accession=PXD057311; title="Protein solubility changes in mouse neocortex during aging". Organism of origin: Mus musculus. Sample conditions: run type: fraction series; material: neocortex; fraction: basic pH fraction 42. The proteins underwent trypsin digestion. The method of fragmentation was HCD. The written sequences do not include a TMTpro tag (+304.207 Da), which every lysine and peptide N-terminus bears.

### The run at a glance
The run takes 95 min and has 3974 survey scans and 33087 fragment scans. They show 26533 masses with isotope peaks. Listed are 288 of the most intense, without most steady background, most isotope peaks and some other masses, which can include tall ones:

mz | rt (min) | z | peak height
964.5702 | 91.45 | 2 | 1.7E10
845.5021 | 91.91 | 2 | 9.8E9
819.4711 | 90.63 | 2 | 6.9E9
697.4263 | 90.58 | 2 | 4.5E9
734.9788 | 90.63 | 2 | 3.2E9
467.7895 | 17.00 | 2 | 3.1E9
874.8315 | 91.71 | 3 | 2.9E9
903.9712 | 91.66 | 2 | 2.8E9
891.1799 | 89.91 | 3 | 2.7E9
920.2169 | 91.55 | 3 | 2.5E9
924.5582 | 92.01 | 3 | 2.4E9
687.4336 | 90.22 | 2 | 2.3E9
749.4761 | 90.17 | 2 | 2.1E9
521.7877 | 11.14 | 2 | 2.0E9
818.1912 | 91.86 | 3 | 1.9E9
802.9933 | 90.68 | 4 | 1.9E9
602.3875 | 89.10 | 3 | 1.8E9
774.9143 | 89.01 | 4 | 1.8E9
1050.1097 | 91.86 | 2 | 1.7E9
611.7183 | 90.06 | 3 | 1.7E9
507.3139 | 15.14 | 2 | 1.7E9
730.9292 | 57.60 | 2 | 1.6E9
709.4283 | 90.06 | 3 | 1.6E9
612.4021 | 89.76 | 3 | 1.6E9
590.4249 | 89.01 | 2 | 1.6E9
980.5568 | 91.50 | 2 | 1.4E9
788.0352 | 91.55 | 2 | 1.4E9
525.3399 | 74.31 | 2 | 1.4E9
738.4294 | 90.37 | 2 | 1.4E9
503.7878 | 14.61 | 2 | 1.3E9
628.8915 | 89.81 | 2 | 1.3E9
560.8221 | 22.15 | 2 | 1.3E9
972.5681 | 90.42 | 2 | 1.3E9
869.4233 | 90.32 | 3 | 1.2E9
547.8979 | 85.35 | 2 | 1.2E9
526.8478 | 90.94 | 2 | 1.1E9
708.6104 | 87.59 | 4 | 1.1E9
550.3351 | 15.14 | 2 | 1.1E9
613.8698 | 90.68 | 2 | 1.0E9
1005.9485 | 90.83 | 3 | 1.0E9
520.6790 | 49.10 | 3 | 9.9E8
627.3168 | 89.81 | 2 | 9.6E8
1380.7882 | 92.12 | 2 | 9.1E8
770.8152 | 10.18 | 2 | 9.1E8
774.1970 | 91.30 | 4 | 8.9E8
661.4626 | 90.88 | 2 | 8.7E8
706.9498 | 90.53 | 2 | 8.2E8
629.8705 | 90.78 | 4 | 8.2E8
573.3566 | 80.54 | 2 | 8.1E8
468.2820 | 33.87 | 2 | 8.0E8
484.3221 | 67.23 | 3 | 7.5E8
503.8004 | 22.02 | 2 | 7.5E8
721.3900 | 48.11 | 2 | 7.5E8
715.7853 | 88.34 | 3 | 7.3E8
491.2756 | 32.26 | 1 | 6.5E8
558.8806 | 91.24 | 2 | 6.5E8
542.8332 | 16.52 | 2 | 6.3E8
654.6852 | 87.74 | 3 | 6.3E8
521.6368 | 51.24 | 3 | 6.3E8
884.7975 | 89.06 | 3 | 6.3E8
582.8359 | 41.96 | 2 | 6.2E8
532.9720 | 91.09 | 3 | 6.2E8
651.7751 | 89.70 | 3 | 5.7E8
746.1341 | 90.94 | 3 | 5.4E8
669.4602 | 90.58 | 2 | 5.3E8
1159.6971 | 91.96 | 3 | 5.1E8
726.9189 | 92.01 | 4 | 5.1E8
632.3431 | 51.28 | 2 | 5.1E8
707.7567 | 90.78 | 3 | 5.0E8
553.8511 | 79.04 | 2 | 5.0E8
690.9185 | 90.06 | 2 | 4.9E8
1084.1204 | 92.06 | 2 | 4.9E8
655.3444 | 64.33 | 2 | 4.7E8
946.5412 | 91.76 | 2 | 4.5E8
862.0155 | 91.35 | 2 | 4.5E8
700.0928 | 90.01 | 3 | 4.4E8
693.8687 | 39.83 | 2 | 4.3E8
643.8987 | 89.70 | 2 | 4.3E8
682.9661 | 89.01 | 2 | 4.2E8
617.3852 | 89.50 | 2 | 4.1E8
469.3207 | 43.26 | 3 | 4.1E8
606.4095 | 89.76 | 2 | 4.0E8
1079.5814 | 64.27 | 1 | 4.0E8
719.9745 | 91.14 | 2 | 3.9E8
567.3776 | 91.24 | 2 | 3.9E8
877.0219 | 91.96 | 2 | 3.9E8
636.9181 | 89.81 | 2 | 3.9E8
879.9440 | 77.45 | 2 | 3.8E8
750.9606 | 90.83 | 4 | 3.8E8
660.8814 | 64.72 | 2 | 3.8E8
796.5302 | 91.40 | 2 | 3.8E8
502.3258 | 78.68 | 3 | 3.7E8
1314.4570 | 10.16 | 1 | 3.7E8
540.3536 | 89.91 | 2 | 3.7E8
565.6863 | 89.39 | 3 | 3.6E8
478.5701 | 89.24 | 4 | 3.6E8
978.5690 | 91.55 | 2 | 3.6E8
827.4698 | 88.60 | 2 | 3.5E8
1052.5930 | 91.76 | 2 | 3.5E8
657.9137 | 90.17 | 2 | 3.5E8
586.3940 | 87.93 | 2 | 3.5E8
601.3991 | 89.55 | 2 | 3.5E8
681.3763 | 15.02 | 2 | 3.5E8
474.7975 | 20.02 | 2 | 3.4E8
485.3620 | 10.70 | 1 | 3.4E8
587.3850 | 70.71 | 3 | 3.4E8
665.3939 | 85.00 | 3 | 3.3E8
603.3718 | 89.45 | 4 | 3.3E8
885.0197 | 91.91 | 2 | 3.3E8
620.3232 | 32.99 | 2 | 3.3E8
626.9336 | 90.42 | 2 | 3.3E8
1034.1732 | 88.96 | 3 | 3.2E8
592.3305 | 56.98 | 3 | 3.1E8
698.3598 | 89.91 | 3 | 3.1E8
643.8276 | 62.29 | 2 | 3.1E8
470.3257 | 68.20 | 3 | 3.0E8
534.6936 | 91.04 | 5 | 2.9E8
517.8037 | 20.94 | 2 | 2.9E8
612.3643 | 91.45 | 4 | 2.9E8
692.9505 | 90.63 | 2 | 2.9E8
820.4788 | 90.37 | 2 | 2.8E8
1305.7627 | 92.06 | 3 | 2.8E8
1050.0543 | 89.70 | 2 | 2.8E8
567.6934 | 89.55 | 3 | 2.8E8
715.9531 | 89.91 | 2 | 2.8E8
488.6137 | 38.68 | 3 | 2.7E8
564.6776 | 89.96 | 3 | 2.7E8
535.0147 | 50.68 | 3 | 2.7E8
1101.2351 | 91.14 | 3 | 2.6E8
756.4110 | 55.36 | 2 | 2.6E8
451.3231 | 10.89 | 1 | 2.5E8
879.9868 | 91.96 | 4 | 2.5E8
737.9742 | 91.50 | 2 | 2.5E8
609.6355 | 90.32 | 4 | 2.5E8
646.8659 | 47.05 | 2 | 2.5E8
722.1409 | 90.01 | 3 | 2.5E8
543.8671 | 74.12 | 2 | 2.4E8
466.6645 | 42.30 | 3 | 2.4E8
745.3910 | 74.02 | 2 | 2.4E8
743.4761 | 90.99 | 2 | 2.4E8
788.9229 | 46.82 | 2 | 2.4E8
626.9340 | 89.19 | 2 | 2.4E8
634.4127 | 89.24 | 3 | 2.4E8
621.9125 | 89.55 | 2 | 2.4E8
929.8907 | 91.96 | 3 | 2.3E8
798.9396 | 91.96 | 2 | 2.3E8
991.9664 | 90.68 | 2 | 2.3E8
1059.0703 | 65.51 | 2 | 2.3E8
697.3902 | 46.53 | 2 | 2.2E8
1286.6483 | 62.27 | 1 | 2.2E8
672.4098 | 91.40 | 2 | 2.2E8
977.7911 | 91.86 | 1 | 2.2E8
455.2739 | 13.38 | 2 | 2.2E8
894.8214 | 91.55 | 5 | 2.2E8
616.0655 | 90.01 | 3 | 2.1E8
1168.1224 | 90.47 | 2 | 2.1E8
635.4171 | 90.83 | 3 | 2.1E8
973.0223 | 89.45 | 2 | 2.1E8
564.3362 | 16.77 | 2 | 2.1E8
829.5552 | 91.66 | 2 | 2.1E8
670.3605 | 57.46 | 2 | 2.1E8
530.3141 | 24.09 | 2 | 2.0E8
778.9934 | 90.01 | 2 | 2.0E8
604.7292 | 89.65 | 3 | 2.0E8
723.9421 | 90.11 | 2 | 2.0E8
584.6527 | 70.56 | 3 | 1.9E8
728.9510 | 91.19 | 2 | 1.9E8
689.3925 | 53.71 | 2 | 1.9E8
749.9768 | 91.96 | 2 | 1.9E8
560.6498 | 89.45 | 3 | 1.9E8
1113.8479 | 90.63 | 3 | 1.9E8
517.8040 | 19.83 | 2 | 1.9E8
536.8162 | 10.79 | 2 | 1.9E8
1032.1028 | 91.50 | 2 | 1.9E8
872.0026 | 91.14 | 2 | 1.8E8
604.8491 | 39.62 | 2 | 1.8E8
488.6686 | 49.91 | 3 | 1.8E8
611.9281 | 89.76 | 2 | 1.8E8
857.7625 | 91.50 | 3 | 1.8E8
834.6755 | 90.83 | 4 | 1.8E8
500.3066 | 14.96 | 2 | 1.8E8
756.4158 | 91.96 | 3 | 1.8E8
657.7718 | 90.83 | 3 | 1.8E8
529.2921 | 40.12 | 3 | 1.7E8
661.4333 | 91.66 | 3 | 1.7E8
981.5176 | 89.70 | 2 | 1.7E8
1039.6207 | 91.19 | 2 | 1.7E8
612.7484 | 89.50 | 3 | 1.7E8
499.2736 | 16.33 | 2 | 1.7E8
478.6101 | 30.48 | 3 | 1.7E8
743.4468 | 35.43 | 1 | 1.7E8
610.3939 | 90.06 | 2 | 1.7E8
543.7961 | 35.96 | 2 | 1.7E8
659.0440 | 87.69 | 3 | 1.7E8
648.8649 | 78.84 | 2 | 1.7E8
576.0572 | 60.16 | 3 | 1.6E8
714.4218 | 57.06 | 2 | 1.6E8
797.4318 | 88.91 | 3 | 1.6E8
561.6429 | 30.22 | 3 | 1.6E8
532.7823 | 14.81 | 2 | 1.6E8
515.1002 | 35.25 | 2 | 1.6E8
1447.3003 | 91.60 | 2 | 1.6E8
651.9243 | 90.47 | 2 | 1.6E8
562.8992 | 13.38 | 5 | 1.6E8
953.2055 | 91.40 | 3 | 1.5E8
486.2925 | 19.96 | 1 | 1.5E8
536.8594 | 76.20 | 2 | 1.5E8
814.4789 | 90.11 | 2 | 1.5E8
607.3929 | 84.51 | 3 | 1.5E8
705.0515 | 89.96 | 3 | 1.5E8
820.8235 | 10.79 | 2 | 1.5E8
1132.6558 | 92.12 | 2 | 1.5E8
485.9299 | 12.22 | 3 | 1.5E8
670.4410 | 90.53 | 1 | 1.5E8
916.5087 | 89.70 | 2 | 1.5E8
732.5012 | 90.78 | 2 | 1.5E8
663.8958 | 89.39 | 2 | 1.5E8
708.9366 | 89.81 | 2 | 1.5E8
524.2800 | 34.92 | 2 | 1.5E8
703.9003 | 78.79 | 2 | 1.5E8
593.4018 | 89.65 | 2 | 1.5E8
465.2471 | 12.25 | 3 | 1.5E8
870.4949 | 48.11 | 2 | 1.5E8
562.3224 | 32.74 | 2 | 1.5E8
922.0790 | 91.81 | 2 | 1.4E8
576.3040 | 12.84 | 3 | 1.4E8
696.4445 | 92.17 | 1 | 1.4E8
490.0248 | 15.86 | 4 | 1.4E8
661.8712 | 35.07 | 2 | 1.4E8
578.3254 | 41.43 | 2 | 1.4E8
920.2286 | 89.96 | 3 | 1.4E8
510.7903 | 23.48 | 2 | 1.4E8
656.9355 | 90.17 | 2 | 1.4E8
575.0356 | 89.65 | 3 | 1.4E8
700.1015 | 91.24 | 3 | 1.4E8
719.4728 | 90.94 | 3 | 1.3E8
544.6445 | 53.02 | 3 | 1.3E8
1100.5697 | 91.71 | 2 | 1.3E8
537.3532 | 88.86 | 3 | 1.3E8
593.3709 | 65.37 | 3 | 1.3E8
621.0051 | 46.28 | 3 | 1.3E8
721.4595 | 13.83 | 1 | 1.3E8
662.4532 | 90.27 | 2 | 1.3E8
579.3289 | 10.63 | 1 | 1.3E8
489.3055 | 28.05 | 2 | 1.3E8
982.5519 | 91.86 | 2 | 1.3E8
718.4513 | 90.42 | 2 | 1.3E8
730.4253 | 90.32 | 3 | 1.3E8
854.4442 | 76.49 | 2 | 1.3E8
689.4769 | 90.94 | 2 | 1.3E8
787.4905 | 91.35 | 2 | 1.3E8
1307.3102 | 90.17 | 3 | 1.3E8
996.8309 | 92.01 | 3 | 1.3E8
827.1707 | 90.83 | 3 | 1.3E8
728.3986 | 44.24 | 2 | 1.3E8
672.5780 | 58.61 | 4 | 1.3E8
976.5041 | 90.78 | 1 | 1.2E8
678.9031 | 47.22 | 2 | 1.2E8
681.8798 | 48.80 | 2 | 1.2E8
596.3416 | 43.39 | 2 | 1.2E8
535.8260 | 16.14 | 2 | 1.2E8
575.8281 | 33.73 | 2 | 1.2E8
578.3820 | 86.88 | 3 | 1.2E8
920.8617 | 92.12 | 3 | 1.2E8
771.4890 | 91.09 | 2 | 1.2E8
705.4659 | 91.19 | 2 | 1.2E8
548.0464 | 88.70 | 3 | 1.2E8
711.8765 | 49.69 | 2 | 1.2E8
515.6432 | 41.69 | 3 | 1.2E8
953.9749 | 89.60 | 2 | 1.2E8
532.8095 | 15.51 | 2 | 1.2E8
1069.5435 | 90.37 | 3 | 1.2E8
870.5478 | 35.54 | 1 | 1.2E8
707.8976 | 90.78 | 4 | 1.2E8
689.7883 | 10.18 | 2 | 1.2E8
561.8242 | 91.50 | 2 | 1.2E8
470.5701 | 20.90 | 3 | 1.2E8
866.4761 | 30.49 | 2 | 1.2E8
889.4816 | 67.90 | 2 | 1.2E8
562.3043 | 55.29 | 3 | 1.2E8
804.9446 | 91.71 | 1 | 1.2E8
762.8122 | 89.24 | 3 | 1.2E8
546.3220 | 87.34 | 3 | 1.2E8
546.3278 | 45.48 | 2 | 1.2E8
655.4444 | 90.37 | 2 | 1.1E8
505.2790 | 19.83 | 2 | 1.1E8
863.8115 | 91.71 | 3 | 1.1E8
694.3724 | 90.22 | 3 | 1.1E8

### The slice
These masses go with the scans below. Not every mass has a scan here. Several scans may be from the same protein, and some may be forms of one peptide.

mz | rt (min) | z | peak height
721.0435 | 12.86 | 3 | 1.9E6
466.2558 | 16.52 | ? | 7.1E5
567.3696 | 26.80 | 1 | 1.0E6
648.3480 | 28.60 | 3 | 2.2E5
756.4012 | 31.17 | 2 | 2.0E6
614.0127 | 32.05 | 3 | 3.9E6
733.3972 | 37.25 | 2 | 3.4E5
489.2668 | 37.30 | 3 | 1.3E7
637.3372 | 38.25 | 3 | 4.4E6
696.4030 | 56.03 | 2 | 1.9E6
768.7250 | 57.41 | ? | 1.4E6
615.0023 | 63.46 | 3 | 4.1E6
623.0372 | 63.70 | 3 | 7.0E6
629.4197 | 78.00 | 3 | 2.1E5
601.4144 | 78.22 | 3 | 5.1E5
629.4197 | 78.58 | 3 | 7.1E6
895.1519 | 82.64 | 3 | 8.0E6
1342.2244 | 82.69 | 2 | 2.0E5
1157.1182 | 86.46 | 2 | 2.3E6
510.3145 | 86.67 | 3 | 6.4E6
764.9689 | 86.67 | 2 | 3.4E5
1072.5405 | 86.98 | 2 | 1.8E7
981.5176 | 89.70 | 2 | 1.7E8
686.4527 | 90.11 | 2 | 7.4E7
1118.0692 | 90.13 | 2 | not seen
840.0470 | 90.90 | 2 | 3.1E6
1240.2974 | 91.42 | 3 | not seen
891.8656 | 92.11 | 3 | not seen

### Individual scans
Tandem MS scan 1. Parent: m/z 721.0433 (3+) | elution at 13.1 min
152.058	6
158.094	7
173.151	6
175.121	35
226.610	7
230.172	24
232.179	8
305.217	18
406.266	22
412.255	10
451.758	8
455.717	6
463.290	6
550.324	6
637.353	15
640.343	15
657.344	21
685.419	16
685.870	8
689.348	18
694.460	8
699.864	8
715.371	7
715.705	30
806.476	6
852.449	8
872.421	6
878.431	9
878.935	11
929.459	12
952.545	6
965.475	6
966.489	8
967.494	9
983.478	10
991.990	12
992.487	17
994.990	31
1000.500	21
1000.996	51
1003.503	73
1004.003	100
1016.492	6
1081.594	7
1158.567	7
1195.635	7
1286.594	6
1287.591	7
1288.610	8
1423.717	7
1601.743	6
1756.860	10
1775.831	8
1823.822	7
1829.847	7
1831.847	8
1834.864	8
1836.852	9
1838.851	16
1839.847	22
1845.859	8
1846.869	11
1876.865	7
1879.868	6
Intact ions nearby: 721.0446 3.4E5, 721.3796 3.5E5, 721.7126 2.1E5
Annotated peaks: [(158.094, "y1-NH3"), (175.121, "y1"), (305.217, "whole tag"), (406.266, "b1"), (412.255, "y4++"), (463.290, "b2"), (550.324, "b3"), (637.353, "b4"), (694.460, "y3"), (715.371, "precursor-NH3+++"), (806.476, "y4-NH3"), (852.449, "b6"), (878.431, "y13++"), (878.935, "y13++ isotope"), (952.545, "y5"), (966.489, "b7"), (967.494, "b7 isotope"), (1081.594, "y6"), (1195.635, "y7"), (1423.717, "y9")]
Proposed peptide: TGSSTNNNEEEKSR 99%

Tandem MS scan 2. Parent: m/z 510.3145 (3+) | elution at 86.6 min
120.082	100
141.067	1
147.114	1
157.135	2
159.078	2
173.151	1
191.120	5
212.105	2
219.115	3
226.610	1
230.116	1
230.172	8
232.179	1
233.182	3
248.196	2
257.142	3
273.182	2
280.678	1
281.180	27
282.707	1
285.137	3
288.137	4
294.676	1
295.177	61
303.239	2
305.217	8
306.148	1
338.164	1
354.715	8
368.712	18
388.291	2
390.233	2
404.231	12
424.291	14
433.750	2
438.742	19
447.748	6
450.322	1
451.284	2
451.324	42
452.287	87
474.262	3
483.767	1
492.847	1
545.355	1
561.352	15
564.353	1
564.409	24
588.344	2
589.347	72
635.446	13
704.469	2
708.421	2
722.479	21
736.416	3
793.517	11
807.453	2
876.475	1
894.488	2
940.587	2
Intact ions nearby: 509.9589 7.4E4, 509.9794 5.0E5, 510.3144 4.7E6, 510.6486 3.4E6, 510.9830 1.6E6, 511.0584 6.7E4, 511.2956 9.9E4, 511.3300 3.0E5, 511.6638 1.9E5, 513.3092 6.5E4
Annotated peaks: [(120.082, "F immonium"), (141.067, "int AS-H2O"), (159.078, "int AS"), (191.120, "int FA-CO"), (212.105, "int ASA-H2O"), (219.115, "int FA"), (230.116, "int ASA"), (257.142, "int HF-CO"), (282.707, "y2++"), (285.137, "int HF"), (288.137, "int FAS-H2O"), (295.177, "b2++"), (305.217, "whole tag"), (306.148, "int FAS"), (368.712, "b3++"), (404.231, "b4++"), (424.291, "a1"), (438.742, "b5-H2O++"), (447.748, "b5++"), (451.324, "y1"), (452.287, "b1"), (474.262, "b6-H2O++"), (561.352, "a2"), (564.409, "y2"), (589.347, "b2"), (635.446, "y3"), (704.469, "y4-H2O"), (708.421, "a3"), (722.479, "y4"), (736.416, "b3"), (793.517, "y5"), (807.453, "b4"), (876.475, "b5-H2O"), (894.488, "b5"), (940.587, "y6")]
Proposed peptide: FHFASALK 99%

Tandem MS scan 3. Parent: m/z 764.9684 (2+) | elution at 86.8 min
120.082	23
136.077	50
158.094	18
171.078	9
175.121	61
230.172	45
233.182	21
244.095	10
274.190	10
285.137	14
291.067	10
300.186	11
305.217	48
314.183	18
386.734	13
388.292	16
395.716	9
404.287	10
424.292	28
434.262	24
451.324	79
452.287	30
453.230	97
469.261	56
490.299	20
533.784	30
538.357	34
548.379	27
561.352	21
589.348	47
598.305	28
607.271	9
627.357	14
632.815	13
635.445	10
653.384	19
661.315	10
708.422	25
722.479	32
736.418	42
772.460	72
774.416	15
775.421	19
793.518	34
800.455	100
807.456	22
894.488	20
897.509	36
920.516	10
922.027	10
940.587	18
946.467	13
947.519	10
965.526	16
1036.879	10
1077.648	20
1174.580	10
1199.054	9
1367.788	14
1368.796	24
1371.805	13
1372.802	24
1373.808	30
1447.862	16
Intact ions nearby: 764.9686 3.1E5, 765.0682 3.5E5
The same neutral mass as scan 2, at another charge and at about the same time. Recurring here: scan 2's b3, b4, b5, y1, y3, y4, y5 and y6.
Annotated peaks: [(120.082, "F immonium"), (305.217, "whole tag"), (424.292, "a1"), (451.324, "y1"), (452.287, "b1"), (561.352, "a2"), (589.348, "b2"), (635.445, "y3"), (708.422, "a3"), (722.479, "y4"), (736.418, "b3"), (793.518, "y5"), (807.456, "b4"), (894.488, "b5"), (940.587, "y6"), (947.519, "b6-H2O"), (965.526, "b6"), (1077.648, "y7")]
Proposed peptide: FHFASALK 99%

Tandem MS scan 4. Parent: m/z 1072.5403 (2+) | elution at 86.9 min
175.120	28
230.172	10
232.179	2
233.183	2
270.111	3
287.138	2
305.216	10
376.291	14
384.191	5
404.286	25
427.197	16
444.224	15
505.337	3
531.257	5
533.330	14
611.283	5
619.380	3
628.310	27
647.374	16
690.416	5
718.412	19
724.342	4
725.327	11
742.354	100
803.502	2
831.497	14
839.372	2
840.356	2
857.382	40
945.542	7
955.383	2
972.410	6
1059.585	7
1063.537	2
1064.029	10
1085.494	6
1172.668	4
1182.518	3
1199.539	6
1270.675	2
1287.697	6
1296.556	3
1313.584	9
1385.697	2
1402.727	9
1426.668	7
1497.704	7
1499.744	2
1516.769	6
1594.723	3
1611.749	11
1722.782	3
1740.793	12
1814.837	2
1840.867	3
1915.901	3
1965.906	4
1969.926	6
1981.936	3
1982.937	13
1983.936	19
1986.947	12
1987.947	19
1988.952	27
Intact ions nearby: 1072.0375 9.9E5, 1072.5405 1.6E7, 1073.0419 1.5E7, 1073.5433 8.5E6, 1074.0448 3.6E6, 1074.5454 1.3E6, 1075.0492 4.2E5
Annotated peaks: [(175.120, "y1"), (270.111, "int PGD"), (305.216, "whole tag"), (376.291, "a1"), (404.286, "b1"), (427.197, "y4-NH3"), (444.224, "y4"), (505.337, "a2"), (531.257, "y5"), (533.330, "b2"), (611.283, "y6-NH3"), (619.380, "a3"), (628.310, "y6"), (647.374, "b3"), (690.416, "a4"), (718.412, "b4"), (724.342, "y7-H2O"), (725.327, "y7-NH3"), (742.354, "y7"), (803.502, "a5"), (831.497, "b5"), (839.372, "y8-H2O"), (840.356, "y8-NH3"), (857.382, "y8"), (945.542, "b6"), (955.383, "y9-NH3"), (972.410, "y9"), (1059.585, "b7"), (1063.537, "precursor-H2O++"), (1064.029, "precursor-NH3++"), (1085.494, "y10"), (1172.668, "b8"), (1182.518, "y11-NH3"), (1199.539, "y11"), (1270.675, "b9-NH3"), (1287.697, "b9"), (1296.556, "y12-NH3"), (1313.584, "y12"), (1385.697, "b10-NH3"), (1402.727, "b10"), (1426.668, "y13"), (1497.704, "y14"), (1499.744, "b11-NH3"), (1516.769, "b11"), (1594.723, "y15-NH3"), (1611.749, "y15"), (1722.782, "y16-H2O"), (1740.793, "y16")]
Proposed peptide: VENALNNLDDNPSPGDR 99%

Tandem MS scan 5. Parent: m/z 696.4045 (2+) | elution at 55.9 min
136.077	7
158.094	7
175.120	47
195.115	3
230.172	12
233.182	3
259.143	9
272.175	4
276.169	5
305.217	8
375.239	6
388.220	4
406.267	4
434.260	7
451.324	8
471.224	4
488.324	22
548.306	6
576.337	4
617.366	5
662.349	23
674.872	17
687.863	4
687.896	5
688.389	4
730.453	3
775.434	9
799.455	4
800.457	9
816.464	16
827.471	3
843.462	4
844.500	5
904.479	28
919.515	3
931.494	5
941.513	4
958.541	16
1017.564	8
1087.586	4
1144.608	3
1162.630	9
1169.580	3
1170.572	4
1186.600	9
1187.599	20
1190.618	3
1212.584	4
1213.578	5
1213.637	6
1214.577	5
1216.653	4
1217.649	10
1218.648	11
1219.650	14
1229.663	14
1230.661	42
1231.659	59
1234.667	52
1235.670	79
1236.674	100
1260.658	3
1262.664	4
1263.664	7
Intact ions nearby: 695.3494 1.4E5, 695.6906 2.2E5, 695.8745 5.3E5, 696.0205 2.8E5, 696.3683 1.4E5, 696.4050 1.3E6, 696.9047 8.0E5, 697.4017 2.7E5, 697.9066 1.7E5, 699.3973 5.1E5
Annotated peaks: [(158.094, "y1-NH3"), (175.120, "y1"), (259.143, "y2-NH3"), (276.169, "y2"), (305.217, "whole tag"), (375.239, "y3"), (406.267, "a1"), (434.260, "b1"), (471.224, "int NNIE"), (488.324, "y4"), (548.306, "b2"), (617.366, "y5"), (662.349, "b3"), (730.453, "y6"), (775.434, "b4"), (827.471, "y7-NH3"), (844.500, "y7"), (904.479, "b5"), (941.513, "y8-NH3"), (958.541, "y8"), (1017.564, "b6")]
Proposed peptide: ENNIEIVTR 99%

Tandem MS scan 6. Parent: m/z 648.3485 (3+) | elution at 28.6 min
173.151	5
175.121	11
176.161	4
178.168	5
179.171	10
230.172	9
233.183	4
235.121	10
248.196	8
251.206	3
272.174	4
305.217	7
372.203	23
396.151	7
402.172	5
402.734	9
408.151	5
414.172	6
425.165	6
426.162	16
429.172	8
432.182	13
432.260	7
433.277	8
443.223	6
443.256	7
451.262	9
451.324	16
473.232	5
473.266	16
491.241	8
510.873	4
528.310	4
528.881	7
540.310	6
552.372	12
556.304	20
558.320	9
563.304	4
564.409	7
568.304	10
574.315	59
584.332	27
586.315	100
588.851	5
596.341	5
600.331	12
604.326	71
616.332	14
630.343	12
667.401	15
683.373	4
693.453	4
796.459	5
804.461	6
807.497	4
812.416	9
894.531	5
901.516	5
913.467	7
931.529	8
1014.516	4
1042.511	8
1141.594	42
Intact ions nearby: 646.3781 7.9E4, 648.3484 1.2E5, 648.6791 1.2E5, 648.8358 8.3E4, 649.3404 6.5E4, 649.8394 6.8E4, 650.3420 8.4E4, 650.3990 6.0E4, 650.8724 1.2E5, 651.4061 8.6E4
Annotated peaks: [(305.217, "whole tag"), (402.734, "y4++"), (433.277, "b1"), (451.262, "y5++"), (451.324, "y1"), (552.372, "y2"), (596.341, "b2"), (667.401, "y3"), (683.373, "b3"), (804.461, "y4"), (812.416, "b4"), (901.516, "y5"), (913.467, "b5"), (1014.516, "a6"), (1042.511, "b6")]
Proposed peptide: QYSETEPHDTK 90%

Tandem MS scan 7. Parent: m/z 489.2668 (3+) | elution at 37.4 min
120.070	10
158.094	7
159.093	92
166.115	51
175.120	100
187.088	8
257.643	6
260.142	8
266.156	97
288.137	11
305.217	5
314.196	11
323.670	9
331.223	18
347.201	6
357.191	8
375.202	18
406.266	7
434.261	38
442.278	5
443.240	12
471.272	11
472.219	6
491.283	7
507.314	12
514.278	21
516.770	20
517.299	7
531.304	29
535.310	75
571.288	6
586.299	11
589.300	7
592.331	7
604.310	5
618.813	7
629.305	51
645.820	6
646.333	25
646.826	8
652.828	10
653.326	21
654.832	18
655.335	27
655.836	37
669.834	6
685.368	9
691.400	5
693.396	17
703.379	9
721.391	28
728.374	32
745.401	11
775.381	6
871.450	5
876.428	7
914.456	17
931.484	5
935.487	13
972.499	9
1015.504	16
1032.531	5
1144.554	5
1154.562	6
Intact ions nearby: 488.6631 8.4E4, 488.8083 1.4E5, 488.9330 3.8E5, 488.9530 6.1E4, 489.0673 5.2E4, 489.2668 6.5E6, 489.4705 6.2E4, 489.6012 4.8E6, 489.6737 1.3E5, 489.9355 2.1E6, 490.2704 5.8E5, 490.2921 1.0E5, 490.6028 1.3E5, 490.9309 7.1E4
Annotated peaks: [(158.094, "y1-NH3"), (159.093, "W immonium"), (166.115, "y2++"), (175.120, "y1"), (257.643, "y4-NH3++"), (260.142, "int TW-CO"), (266.156, "y4++"), (288.137, "int TW"), (305.217, "whole tag"), (314.196, "y2-NH3"), (323.670, "y5++"), (331.223, "y2"), (357.191, "int AER"), (406.266, "a1"), (434.261, "b1"), (443.240, "y3-NH3"), (472.219, "int DAER"), (507.314, "a2"), (514.278, "y4-NH3"), (516.770, "y8++"), (517.299, "b2-H2O"), (531.304, "y4"), (535.310, "b2"), (629.305, "y5-NH3"), (646.333, "y5"), (693.396, "a3"), (703.379, "b3-H2O"), (721.391, "b3"), (728.374, "y6-NH3"), (745.401, "y6"), (914.456, "y7-NH3"), (931.484, "y7"), (935.487, "b5"), (1015.504, "y8-NH3"), (1032.531, "y8")]
Proposed peptide: ETWVDAERR 99%

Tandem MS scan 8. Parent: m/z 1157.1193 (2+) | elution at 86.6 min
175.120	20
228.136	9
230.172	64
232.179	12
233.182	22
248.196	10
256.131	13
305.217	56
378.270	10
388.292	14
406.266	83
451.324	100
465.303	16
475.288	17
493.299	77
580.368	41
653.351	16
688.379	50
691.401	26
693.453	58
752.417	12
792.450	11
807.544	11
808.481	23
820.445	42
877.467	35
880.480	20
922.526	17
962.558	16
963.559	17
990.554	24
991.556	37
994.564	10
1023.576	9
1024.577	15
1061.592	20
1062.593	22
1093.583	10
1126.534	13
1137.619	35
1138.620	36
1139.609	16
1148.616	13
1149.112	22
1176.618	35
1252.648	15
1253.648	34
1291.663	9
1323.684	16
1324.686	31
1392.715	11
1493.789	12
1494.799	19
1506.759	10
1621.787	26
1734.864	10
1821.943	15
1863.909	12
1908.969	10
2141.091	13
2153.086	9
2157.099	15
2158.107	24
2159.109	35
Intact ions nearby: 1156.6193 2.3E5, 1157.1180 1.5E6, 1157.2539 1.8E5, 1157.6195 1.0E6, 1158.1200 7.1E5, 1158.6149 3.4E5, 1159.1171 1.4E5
Annotated peaks: [(305.217, "whole tag"), (378.270, "a1"), (406.266, "b1"), (451.324, "y1"), (465.303, "a2"), (475.288, "b2-H2O"), (493.299, "b2"), (580.368, "y2"), (691.401, "b4"), (693.453, "y3"), (792.450, "a5"), (808.481, "y4"), (820.445, "b5"), (877.467, "b6"), (922.526, "y5"), (962.558, "a7"), (963.559, "a7 isotope"), (990.554, "b7"), (1023.576, "y6"), (1061.592, "b8"), (1062.593, "b8 isotope"), (1137.619, "y7"), (1138.620, "y7 isotope"), (1148.616, "a9"), (1176.618, "b9"), (1252.648, "y8"), (1323.684, "y9"), (1493.789, "y11"), (1494.799, "y11 isotope")]
Proposed peptide: TSPTEGLADNTNDLEK 99%

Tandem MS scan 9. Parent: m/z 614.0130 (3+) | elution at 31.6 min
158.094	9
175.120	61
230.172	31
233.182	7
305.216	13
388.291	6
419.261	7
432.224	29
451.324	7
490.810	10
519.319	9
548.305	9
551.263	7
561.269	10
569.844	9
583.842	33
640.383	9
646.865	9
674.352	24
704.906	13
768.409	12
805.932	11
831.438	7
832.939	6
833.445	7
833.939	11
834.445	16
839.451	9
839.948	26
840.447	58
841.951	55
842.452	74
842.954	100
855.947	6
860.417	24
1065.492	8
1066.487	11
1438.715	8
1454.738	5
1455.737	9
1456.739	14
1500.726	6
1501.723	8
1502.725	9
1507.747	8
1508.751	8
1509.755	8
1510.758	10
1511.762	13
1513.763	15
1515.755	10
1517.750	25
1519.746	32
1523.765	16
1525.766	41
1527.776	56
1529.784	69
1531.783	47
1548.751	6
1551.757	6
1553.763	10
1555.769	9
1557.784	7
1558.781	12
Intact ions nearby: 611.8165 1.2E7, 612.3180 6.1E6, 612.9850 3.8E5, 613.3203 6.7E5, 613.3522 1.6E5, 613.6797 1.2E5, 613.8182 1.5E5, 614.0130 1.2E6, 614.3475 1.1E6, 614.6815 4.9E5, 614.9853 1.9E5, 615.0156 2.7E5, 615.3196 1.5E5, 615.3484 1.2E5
Annotated peaks: [(158.094, "y1-NH3"), (175.120, "y1"), (305.216, "whole tag"), (419.261, "b1"), (432.224, "y3"), (490.810, "b3++"), (519.319, "b4++"), (548.305, "b2"), (561.269, "y4"), (583.842, "b5++"), (640.383, "b6++"), (646.865, "y8++"), (674.352, "y5"), (704.906, "b7++"), (860.417, "y7")]
Proposed peptide: NEKGEIEQER 99%

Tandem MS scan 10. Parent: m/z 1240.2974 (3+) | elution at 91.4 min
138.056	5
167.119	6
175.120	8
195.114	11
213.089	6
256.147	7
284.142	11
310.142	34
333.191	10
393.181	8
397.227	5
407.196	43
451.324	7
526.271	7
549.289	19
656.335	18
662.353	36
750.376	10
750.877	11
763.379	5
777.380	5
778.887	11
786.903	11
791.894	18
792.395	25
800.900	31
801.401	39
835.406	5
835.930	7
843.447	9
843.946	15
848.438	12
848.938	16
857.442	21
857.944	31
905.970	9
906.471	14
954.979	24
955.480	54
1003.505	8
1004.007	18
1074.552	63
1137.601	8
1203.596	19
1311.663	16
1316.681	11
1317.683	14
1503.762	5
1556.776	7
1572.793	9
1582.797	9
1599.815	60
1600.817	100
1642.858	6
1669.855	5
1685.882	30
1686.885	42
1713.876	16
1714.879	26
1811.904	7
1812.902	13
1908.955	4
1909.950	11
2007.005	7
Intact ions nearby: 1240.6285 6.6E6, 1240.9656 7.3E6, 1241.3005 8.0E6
Annotated peaks: [(175.120, "y1"), (310.142, "int PPD"), (333.191, "y3"), (397.227, "int PWL"), (407.196, "int PPPD"), (526.271, "int PWLE"), (549.289, "b2"), (656.335, "b8++"), (662.353, "y6"), (750.376, "b10++"), (750.877, "b10++ isotope"), (777.380, "y7"), (791.894, "b11-H2O++"), (792.395, "b11-H2O++ isotope"), (800.900, "b11++"), (801.401, "b11++ isotope"), (848.438, "b12-H2O++"), (848.938, "b12-H2O++ isotope"), (857.442, "b12++"), (857.944, "b12++ isotope"), (905.970, "b13++"), (906.471, "b13++ isotope"), (954.979, "y17++"), (955.480, "y17++ isotope"), (1003.505, "y18++"), (1004.007, "y18++ isotope"), (1074.552, "y10"), (1203.596, "y11"), (1311.663, "b8"), (1316.681, "y12"), (1317.683, "y12 isotope"), (1599.815, "y14"), (1600.817, "y14 isotope"), (1685.882, "a12"), (1686.885, "a12 isotope"), (1713.876, "b12"), (1714.879, "b12 isotope"), (1811.904, "y16"), (1812.902, "y16 isotope"), (1908.955, "y17")]
Proposed peptide: EDYRTQVDTSTLPPPDPWLEPSLDTVETGR 99%

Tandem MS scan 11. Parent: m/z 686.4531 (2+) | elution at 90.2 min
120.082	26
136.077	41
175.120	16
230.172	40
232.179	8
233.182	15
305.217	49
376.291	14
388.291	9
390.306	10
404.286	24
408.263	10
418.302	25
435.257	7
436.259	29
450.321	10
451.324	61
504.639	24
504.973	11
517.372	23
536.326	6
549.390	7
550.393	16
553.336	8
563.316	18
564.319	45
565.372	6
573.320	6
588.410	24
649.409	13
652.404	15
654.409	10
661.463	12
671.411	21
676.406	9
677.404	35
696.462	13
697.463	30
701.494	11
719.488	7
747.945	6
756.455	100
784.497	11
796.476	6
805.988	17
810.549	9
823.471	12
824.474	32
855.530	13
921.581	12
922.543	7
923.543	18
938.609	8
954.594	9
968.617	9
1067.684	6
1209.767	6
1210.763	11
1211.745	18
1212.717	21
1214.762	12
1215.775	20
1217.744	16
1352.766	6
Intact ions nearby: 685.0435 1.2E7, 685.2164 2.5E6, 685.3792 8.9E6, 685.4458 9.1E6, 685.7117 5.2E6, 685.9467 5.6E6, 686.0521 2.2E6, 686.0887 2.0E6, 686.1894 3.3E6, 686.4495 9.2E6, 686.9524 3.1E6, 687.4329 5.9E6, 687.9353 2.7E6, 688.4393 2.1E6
Annotated peaks: [(136.077, "Y immonium"), (305.217, "whole tag"), (376.291, "a1"), (404.286, "b1"), (451.324, "y1"), (517.372, "b2"), (588.410, "b3"), (671.411, "y3"), (701.494, "b4"), (784.497, "y4"), (855.530, "y5"), (921.581, "b6"), (968.617, "y6")]
Proposed peptide: VLALGYK 99%

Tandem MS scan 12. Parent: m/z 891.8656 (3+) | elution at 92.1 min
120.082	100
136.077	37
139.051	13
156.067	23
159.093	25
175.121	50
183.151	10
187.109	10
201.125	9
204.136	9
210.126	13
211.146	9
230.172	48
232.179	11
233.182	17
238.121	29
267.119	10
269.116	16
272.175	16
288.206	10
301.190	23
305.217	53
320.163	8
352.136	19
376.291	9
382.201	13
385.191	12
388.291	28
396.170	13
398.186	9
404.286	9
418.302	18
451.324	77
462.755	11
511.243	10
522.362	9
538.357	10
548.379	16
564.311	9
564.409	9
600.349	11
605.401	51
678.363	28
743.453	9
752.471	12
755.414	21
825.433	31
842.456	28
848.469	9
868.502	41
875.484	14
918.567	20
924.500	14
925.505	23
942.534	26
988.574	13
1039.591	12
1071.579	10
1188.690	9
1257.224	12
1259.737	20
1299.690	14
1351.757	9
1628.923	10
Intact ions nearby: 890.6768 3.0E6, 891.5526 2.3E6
Annotated peaks: [(136.077, "Y immonium"), (175.121, "y1"), (305.217, "whole tag"), (418.302, "b1"), (743.453, "b7++"), (875.484, "y8"), (988.574, "y9"), (1188.690, "y11"), (1351.757, "y12")]
Proposed peptide: LTKEELYTVLAMVAVTQR 90%

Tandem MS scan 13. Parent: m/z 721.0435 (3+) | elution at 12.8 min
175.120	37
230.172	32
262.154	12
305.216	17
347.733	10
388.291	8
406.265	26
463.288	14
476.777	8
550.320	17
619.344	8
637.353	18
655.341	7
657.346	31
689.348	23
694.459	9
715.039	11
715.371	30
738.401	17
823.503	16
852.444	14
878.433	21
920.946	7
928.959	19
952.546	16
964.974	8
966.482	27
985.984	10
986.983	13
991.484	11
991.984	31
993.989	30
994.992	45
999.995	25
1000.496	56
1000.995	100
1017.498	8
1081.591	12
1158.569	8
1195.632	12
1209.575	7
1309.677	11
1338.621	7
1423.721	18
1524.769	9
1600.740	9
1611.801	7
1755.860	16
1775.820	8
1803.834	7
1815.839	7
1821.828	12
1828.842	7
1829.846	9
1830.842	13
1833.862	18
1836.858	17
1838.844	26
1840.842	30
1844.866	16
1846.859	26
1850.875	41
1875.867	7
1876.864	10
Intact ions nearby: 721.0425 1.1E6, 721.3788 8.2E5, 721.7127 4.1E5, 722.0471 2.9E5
The same precursor as scan 1 and at about the same time. Shared peaks include that scan's b7, y1, y3, y5, y6, y7, y9 and y13++.
Annotated peaks: [(175.120, "y1"), (262.154, "y2"), (305.216, "whole tag"), (347.733, "y3++"), (406.265, "b1"), (463.288, "b2"), (476.777, "y5++"), (550.320, "b3"), (619.344, "b4-H2O"), (637.353, "b4"), (655.341, "y8++"), (694.459, "y3"), (715.039, "precursor-H2O+++"), (715.371, "precursor-NH3+++"), (738.401, "b5"), (823.503, "y4"), (852.444, "b6"), (878.433, "y13++"), (952.546, "y5"), (966.482, "b7"), (1081.591, "y6"), (1195.632, "y7"), (1209.575, "b9"), (1309.677, "y8"), (1338.621, "b10"), (1423.721, "y9"), (1524.769, "y10"), (1611.801, "y11"), (1755.860, "y13")]
Proposed peptide: TGSSTNNNEEEKSR 99%

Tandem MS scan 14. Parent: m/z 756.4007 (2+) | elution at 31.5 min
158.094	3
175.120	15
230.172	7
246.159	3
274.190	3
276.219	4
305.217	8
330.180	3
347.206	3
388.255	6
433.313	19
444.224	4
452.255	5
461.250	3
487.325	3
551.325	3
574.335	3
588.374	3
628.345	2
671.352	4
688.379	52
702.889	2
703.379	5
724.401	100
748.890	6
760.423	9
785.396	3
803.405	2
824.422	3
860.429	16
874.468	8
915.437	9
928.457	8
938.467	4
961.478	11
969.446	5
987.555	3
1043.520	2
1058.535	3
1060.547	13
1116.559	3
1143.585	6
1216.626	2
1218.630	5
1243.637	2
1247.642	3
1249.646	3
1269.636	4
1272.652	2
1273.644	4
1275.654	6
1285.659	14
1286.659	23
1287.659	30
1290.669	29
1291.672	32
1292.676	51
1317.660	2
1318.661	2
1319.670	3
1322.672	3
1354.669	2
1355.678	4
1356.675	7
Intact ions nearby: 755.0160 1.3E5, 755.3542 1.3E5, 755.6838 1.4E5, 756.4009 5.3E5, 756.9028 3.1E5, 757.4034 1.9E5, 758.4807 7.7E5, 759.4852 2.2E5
Annotated peaks: [(158.094, "y1-NH3"), (175.120, "y1"), (246.159, "y2"), (305.217, "whole tag"), (330.180, "y3-NH3"), (347.206, "y3"), (444.224, "y4-NH3"), (452.255, "b1"), (461.250, "y4"), (487.325, "b2-CH4SO"), (551.325, "b2"), (574.335, "y5"), (588.374, "b3-CH4SO"), (671.352, "y6-NH3"), (688.379, "y6"), (724.401, "precursor-CH4SO++"), (760.423, "b5-CH4SO"), (785.396, "y7-H2O"), (803.405, "y7"), (824.422, "b5"), (860.429, "y8"), (874.468, "b6-CH4SO"), (938.467, "b6"), (961.478, "y9"), (987.555, "b7-CH4SO"), (1043.520, "y10-NH3"), (1060.547, "y10"), (1319.670, "b10-H2O")]
Proposed peptide: M(ox)VTGDNINTAR 99%

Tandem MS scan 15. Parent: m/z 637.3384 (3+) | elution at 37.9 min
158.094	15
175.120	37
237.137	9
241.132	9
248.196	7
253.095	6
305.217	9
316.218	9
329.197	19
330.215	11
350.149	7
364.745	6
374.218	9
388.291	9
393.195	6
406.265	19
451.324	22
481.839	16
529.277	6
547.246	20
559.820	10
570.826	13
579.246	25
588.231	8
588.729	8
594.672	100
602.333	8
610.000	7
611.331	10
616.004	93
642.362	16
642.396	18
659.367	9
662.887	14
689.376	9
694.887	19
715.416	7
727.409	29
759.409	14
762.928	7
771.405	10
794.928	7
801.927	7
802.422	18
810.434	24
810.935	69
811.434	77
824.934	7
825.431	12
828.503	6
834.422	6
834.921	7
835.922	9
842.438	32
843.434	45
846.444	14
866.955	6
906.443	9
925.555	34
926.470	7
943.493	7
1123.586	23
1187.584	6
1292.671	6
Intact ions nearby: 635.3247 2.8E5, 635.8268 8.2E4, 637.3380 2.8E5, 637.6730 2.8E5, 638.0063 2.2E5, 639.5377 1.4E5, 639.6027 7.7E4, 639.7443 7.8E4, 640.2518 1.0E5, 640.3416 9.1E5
Annotated peaks: [(158.094, "y1-NH3"), (175.120, "y1"), (305.217, "whole tag"), (329.197, "y3-CH4SO"), (330.215, "b3++"), (393.195, "y3"), (406.265, "b1"), (529.277, "y5-CH4SO"), (616.004, "precursor-CH4SO+++"), (642.362, "y6-CH4SO"), (642.396, "b3-NH3"), (659.367, "b9++"), (694.887, "b10++"), (759.409, "b11++"), (771.405, "y7-CH4SO"), (794.928, "b12++"), (906.443, "y8"), (943.493, "y9-CH4SO"), (1187.584, "y11-CH4SO")]
Proposed peptide: TPRPM(ox)TAELAEAM(ox)R 99%

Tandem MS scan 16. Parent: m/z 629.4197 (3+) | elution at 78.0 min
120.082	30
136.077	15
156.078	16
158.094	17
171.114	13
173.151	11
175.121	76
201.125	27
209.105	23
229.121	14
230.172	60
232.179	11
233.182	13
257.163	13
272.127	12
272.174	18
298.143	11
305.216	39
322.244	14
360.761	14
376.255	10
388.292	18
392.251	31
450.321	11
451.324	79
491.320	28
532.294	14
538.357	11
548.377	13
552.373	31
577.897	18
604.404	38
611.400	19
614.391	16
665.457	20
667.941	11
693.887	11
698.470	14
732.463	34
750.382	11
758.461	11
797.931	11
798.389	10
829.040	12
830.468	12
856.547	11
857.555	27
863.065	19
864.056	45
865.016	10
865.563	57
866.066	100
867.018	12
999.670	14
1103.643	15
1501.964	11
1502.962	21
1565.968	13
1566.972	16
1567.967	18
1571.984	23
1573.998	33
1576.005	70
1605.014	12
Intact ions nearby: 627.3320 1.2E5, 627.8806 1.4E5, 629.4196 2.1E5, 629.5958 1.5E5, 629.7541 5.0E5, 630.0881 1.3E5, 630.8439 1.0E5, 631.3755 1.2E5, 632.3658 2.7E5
Annotated peaks: [(305.216, "whole tag"), (392.251, "b1"), (451.324, "y1"), (491.320, "b2"), (552.373, "y2"), (577.897, "y5++"), (604.404, "b3"), (611.400, "b6++"), (665.457, "y3"), (667.941, "b7++"), (698.470, "y7++"), (732.463, "b4")]
Proposed peptide: SVLQGKLTK 99%

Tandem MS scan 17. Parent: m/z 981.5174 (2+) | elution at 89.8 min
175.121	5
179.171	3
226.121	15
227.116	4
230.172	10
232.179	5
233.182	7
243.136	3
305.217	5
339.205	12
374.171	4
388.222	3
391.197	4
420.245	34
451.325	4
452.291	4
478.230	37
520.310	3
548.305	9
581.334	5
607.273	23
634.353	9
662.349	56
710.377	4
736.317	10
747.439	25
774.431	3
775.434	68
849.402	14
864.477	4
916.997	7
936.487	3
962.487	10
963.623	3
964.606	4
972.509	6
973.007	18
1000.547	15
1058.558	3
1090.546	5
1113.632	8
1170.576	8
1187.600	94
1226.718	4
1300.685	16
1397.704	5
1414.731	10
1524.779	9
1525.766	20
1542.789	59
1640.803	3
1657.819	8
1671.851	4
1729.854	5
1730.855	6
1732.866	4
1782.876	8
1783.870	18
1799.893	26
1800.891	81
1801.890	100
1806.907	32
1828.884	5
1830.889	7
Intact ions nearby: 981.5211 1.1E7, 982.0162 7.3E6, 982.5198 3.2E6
Annotated peaks: [(226.121, "int PQ"), (243.136, "int LE"), (305.217, "whole tag"), (339.205, "int LPQ"), (374.171, "y3-NH3"), (391.197, "y3"), (420.245, "b1"), (452.291, "int LPQI"), (478.230, "y4"), (520.310, "a2"), (548.305, "b2"), (581.334, "int PQILE"), (607.273, "y5"), (634.353, "a3"), (662.349, "b3"), (710.377, "int PQILEE"), (736.317, "y6"), (747.439, "a4"), (775.434, "b4"), (849.402, "y7"), (864.477, "b12++"), (962.487, "y8"), (972.509, "precursor-H2O++"), (973.007, "precursor-NH3++"), (1000.547, "b6"), (1090.546, "y9"), (1113.632, "b7"), (1170.576, "y10-NH3"), (1187.600, "y10"), (1226.718, "b8"), (1300.685, "y11"), (1397.704, "y12-NH3"), (1414.731, "y12"), (1524.779, "y13-H2O"), (1525.766, "y13-NH3"), (1542.789, "y13")]
Proposed peptide: DQNLPQILEESRSE 99%

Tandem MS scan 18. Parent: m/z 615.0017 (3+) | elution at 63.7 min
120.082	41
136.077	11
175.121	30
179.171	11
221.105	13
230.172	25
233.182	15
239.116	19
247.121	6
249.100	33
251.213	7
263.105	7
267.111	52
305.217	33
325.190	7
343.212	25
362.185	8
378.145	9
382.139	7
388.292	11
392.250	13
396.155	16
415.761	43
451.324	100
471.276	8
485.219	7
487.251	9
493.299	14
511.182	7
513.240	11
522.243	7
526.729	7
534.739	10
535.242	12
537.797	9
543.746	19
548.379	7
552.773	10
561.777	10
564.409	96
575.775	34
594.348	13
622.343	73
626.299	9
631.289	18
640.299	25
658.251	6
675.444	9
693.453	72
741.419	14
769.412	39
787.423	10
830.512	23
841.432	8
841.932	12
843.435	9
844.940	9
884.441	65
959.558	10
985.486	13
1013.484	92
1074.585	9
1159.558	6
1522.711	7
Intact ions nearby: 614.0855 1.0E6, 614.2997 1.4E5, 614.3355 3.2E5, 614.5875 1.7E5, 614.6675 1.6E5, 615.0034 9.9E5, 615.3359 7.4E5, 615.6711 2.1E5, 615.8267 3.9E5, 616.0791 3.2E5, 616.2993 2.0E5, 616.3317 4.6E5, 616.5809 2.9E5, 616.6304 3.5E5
Annotated peaks: [(305.217, "whole tag"), (451.324, "y1"), (564.409, "y2"), (675.444, "y3-H2O"), (693.453, "y3")]
Proposed peptide: EDVGANMEEIK 90%

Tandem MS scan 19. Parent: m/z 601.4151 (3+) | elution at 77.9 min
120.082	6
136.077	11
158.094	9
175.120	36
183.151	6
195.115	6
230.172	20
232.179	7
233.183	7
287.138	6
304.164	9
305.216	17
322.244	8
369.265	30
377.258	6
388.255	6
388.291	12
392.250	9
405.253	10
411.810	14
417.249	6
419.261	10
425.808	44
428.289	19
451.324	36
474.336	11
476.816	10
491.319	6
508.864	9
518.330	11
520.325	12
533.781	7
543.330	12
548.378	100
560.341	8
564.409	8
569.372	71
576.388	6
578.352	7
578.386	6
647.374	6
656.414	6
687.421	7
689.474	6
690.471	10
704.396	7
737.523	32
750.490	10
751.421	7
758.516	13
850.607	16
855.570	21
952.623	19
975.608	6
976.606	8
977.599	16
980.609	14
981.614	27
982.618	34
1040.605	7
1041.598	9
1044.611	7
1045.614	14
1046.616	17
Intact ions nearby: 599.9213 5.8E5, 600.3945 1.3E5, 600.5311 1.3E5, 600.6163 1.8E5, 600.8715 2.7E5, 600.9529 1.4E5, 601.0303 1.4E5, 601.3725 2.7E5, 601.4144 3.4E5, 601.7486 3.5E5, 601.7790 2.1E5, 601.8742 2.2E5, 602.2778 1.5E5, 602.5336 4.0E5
Annotated peaks: [(305.216, "whole tag"), (369.265, "b1++"), (405.253, "int IPPP"), (425.808, "b2++"), (428.289, "y5++"), (451.324, "y1"), (474.336, "b3++"), (476.816, "y6++"), (548.378, "y2"), (737.523, "b1"), (758.516, "y4"), (850.607, "b2"), (855.570, "y5"), (952.623, "y6")]
Proposed peptide: KIPPPIPK 99%

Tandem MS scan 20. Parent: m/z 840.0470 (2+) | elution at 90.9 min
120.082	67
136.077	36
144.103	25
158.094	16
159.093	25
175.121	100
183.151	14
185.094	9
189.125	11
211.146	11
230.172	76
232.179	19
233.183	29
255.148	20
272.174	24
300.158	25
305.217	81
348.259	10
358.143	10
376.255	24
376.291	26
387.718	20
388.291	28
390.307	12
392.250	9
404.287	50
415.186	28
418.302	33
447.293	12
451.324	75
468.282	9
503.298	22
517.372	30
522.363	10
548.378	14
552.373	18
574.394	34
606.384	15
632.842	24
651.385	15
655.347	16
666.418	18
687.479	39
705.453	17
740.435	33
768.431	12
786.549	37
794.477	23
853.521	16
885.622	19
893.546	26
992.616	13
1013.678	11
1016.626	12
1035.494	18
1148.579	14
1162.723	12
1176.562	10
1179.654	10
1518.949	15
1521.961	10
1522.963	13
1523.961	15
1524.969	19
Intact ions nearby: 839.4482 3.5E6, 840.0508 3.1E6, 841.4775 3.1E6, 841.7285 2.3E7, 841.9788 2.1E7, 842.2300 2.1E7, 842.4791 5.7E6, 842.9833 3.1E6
Annotated peaks: [(305.217, "whole tag"), (376.291, "a1"), (404.287, "b1"), (451.324, "y1"), (517.372, "b2"), (552.373, "y2"), (574.394, "b3"), (666.418, "y3"), (687.479, "b4"), (786.549, "b5"), (794.477, "y4"), (885.622, "b6"), (893.546, "y5"), (992.616, "y6"), (1013.678, "b7"), (1162.723, "y8")]
Proposed peptide: VLGIVVQNTK 99%

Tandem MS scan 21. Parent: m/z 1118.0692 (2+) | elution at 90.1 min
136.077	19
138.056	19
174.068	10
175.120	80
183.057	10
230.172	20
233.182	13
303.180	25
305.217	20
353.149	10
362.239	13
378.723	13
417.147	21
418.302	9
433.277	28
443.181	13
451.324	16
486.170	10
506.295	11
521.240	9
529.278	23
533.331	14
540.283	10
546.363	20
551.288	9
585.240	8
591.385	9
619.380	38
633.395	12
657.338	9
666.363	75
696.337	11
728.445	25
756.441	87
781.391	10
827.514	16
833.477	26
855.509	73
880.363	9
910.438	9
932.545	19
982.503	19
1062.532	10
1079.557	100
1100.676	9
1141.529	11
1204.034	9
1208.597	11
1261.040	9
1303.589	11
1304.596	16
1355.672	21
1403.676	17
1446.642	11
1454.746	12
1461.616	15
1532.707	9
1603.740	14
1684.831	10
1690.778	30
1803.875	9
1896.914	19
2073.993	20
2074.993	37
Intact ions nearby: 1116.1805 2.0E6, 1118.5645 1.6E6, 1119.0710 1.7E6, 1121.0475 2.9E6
Annotated peaks: [(136.077, "Y immonium"), (175.120, "y1"), (305.217, "whole tag"), (362.239, "b1"), (433.277, "b2"), (546.363, "b3"), (633.395, "b4"), (666.363, "y6"), (781.391, "y7"), (833.477, "b6"), (910.438, "y8"), (932.545, "b7"), (1303.589, "y11"), (1304.596, "y11 isotope"), (1454.746, "b11")]
Proposed peptide: GAISAEVYTEEDAASYVR 99%

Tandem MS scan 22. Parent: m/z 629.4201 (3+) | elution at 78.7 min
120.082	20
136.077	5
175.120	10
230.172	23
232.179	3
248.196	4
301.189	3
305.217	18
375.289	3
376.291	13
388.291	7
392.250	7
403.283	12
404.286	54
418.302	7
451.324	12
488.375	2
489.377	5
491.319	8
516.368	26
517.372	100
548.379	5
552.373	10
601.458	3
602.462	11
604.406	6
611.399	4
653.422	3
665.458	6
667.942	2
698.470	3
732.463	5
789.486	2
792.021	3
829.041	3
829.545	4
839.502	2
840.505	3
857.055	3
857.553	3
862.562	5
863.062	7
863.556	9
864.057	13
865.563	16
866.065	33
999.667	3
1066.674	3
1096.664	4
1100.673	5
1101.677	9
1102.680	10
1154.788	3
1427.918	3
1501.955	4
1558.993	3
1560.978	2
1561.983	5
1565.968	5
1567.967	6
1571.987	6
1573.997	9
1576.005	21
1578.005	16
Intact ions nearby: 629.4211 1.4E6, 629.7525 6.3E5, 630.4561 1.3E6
The same precursor as scan 16. The peaks in common include that scan's b3, b4, b6++, b7++, y1, y2, y3 and y7++.
Annotated peaks: [(305.217, "whole tag"), (392.250, "b1"), (451.324, "y1"), (491.319, "b2"), (552.373, "y2"), (604.406, "b3"), (611.399, "b6++"), (665.458, "y3"), (667.942, "b7++"), (698.470, "y7++"), (732.463, "b4"), (789.486, "b5"), (1154.788, "y5")]
Proposed peptide: SVLQGKLTK 90%

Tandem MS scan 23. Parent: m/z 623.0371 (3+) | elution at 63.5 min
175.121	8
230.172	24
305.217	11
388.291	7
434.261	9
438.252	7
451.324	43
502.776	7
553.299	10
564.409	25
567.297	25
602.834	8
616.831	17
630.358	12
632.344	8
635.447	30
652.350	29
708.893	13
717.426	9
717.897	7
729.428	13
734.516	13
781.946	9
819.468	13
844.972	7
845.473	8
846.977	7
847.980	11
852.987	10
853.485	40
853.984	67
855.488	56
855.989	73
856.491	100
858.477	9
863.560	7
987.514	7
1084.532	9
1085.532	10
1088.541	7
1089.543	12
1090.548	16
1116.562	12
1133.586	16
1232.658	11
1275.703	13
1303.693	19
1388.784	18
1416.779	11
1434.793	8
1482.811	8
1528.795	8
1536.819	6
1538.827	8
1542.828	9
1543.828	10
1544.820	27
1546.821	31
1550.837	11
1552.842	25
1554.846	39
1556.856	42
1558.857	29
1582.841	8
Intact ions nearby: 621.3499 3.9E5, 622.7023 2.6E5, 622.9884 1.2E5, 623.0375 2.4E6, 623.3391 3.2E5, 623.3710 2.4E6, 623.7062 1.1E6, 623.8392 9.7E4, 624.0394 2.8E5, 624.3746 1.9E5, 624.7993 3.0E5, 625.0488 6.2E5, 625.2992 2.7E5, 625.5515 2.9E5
Annotated peaks: [(305.217, "whole tag"), (434.261, "b1"), (438.252, "b5++"), (451.324, "y1"), (502.776, "b6++"), (564.409, "y2"), (567.297, "b7++"), (616.831, "b8++"), (630.358, "b3-NH3"), (635.447, "y3"), (652.350, "b9++"), (708.893, "b10++"), (717.426, "y10++"), (729.428, "b4-NH3"), (734.516, "y4"), (858.477, "b5-NH3"), (863.560, "y5"), (987.514, "b6-NH3"), (1116.562, "b7-NH3"), (1133.586, "b7"), (1232.658, "b8"), (1275.703, "a9"), (1303.693, "b9"), (1388.784, "a10"), (1416.779, "b10")]
Proposed peptide: EGRVEEEVALK 99%

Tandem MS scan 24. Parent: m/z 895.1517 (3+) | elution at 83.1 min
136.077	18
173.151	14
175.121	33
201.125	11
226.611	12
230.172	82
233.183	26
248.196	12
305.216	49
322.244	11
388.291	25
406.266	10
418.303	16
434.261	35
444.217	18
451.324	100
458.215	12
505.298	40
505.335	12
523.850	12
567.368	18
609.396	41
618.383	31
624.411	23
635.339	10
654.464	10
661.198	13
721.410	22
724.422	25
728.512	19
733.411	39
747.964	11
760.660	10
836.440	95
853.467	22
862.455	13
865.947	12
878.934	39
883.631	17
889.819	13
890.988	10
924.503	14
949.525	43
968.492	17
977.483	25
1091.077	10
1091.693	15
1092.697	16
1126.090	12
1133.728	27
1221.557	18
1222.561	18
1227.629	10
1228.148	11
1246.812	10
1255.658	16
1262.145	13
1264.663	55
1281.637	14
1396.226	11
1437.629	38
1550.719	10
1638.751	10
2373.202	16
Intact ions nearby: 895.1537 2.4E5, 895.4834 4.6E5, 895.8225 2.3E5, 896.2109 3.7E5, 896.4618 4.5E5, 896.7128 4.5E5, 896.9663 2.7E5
Annotated peaks: [(136.077, "Y immonium"), (305.216, "whole tag"), (406.266, "a1"), (434.261, "b1"), (451.324, "y1"), (505.298, "b2"), (523.850, "y3++"), (567.368, "y4++"), (618.383, "b3"), (733.411, "b4"), (862.455, "b5"), (883.631, "y2"), (977.483, "b6"), (1133.728, "y4"), (1221.557, "b8"), (1222.561, "b8 isotope"), (1246.812, "y5"), (1437.629, "b10"), (1550.719, "b11")]
Proposed peptide: EALDEDEDTDISYKK 99%

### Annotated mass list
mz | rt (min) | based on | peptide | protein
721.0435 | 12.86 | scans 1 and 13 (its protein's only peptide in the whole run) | TGSSTNNNEEEKSR | Gabbr1 (rests on one peptide)
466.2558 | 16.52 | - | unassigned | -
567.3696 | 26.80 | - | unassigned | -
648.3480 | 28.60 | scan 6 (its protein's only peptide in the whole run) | QYSETEPHDTK | Bod1l (rests on one peptide)
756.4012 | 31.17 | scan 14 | M(ox)VTGDNINTAR | Atp2b2 (or a close relative)
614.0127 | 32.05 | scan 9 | NEKGEIEQER | Atp2b2 (or a close relative)
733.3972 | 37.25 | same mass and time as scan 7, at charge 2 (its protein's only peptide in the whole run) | ETWVDAERR | Acan (rests on one peptide)
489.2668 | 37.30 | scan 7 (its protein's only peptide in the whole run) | ETWVDAERR | Acan (rests on one peptide)
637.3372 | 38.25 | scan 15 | TPRPM(ox)TAELAEAM(ox)R | Cntnap1
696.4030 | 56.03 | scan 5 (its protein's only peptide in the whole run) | ENNIEIVTR | Washc5 (rests on one peptide)
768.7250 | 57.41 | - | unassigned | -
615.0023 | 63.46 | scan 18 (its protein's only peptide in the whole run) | EDVGANMEEIK | Cdhr2 (rests on one peptide)
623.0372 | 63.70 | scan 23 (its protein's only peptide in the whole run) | EGRVEEEVALK | Ppp3cc (rests on one peptide)
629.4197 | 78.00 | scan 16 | SVLQGKLTK | Atp2b2 (or a close relative)
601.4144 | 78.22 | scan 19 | KIPPPIPK | Dlgap2
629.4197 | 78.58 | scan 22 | SVLQGKLTK | Atp2b2 (or a close relative)
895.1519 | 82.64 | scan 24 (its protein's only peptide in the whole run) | EALDEDEDTDISYKK | Slc10a4 (rests on one peptide)
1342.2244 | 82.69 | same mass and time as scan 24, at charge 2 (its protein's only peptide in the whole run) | EALDEDEDTDISYKK | Slc10a4 (rests on one peptide)
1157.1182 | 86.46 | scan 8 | TSPTEGLADNTNDLEK | a variant or close relative of Atp2b2
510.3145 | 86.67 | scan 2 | FHFASALK | Atp13a1
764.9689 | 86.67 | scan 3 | FHFASALK | Atp13a1
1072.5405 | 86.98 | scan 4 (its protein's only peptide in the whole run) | VENALNNLDDNPSPGDR | Shroom2 (rests on one peptide)
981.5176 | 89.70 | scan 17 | DQNLPQILEESRSE | Cntnap1
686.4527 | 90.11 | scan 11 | VLALGYK | Atp13a1
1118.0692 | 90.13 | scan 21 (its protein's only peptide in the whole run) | GAISAEVYTEEDAASYVR | Prkar1a (rests on one peptide)
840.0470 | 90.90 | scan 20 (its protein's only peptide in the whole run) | VLGIVVQNTK | Adgrg1 (rests on one peptide)
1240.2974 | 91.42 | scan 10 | EDYRTQVDTSTLPPPDPWLEPSLDTVETGR | Dlgap2
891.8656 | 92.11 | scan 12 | LTKEELYTVLAMVAVTQR | Synrg

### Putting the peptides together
- Scans 2, 3 and 11: 2 peptides of Endoplasmic reticulum transmembrane helix translocase (Atp13a1, Q9EPE9). These scans cover residues 621-628 and 682-688 of its 1200 residues.
- Scans 8, 9, 14, 16 and 22: 4 peptides of Plasma membrane calcium-transporting ATPase 2 (Atp2b2, Q9R0K7) or of its close relatives.
- Scans 10 and 19: 2 peptides of Disks large-associated protein 2 (Dlgap2, Q8BJ42). These scans cover residues 835-864 and 991-998 of its 1059 residues.
- Scans 15 and 17: 2 peptides of Contactin-associated protein 1 (Cntnap1, O54991). These scans cover residues 1228-1241 and 1372-1385 of its 1385 residues.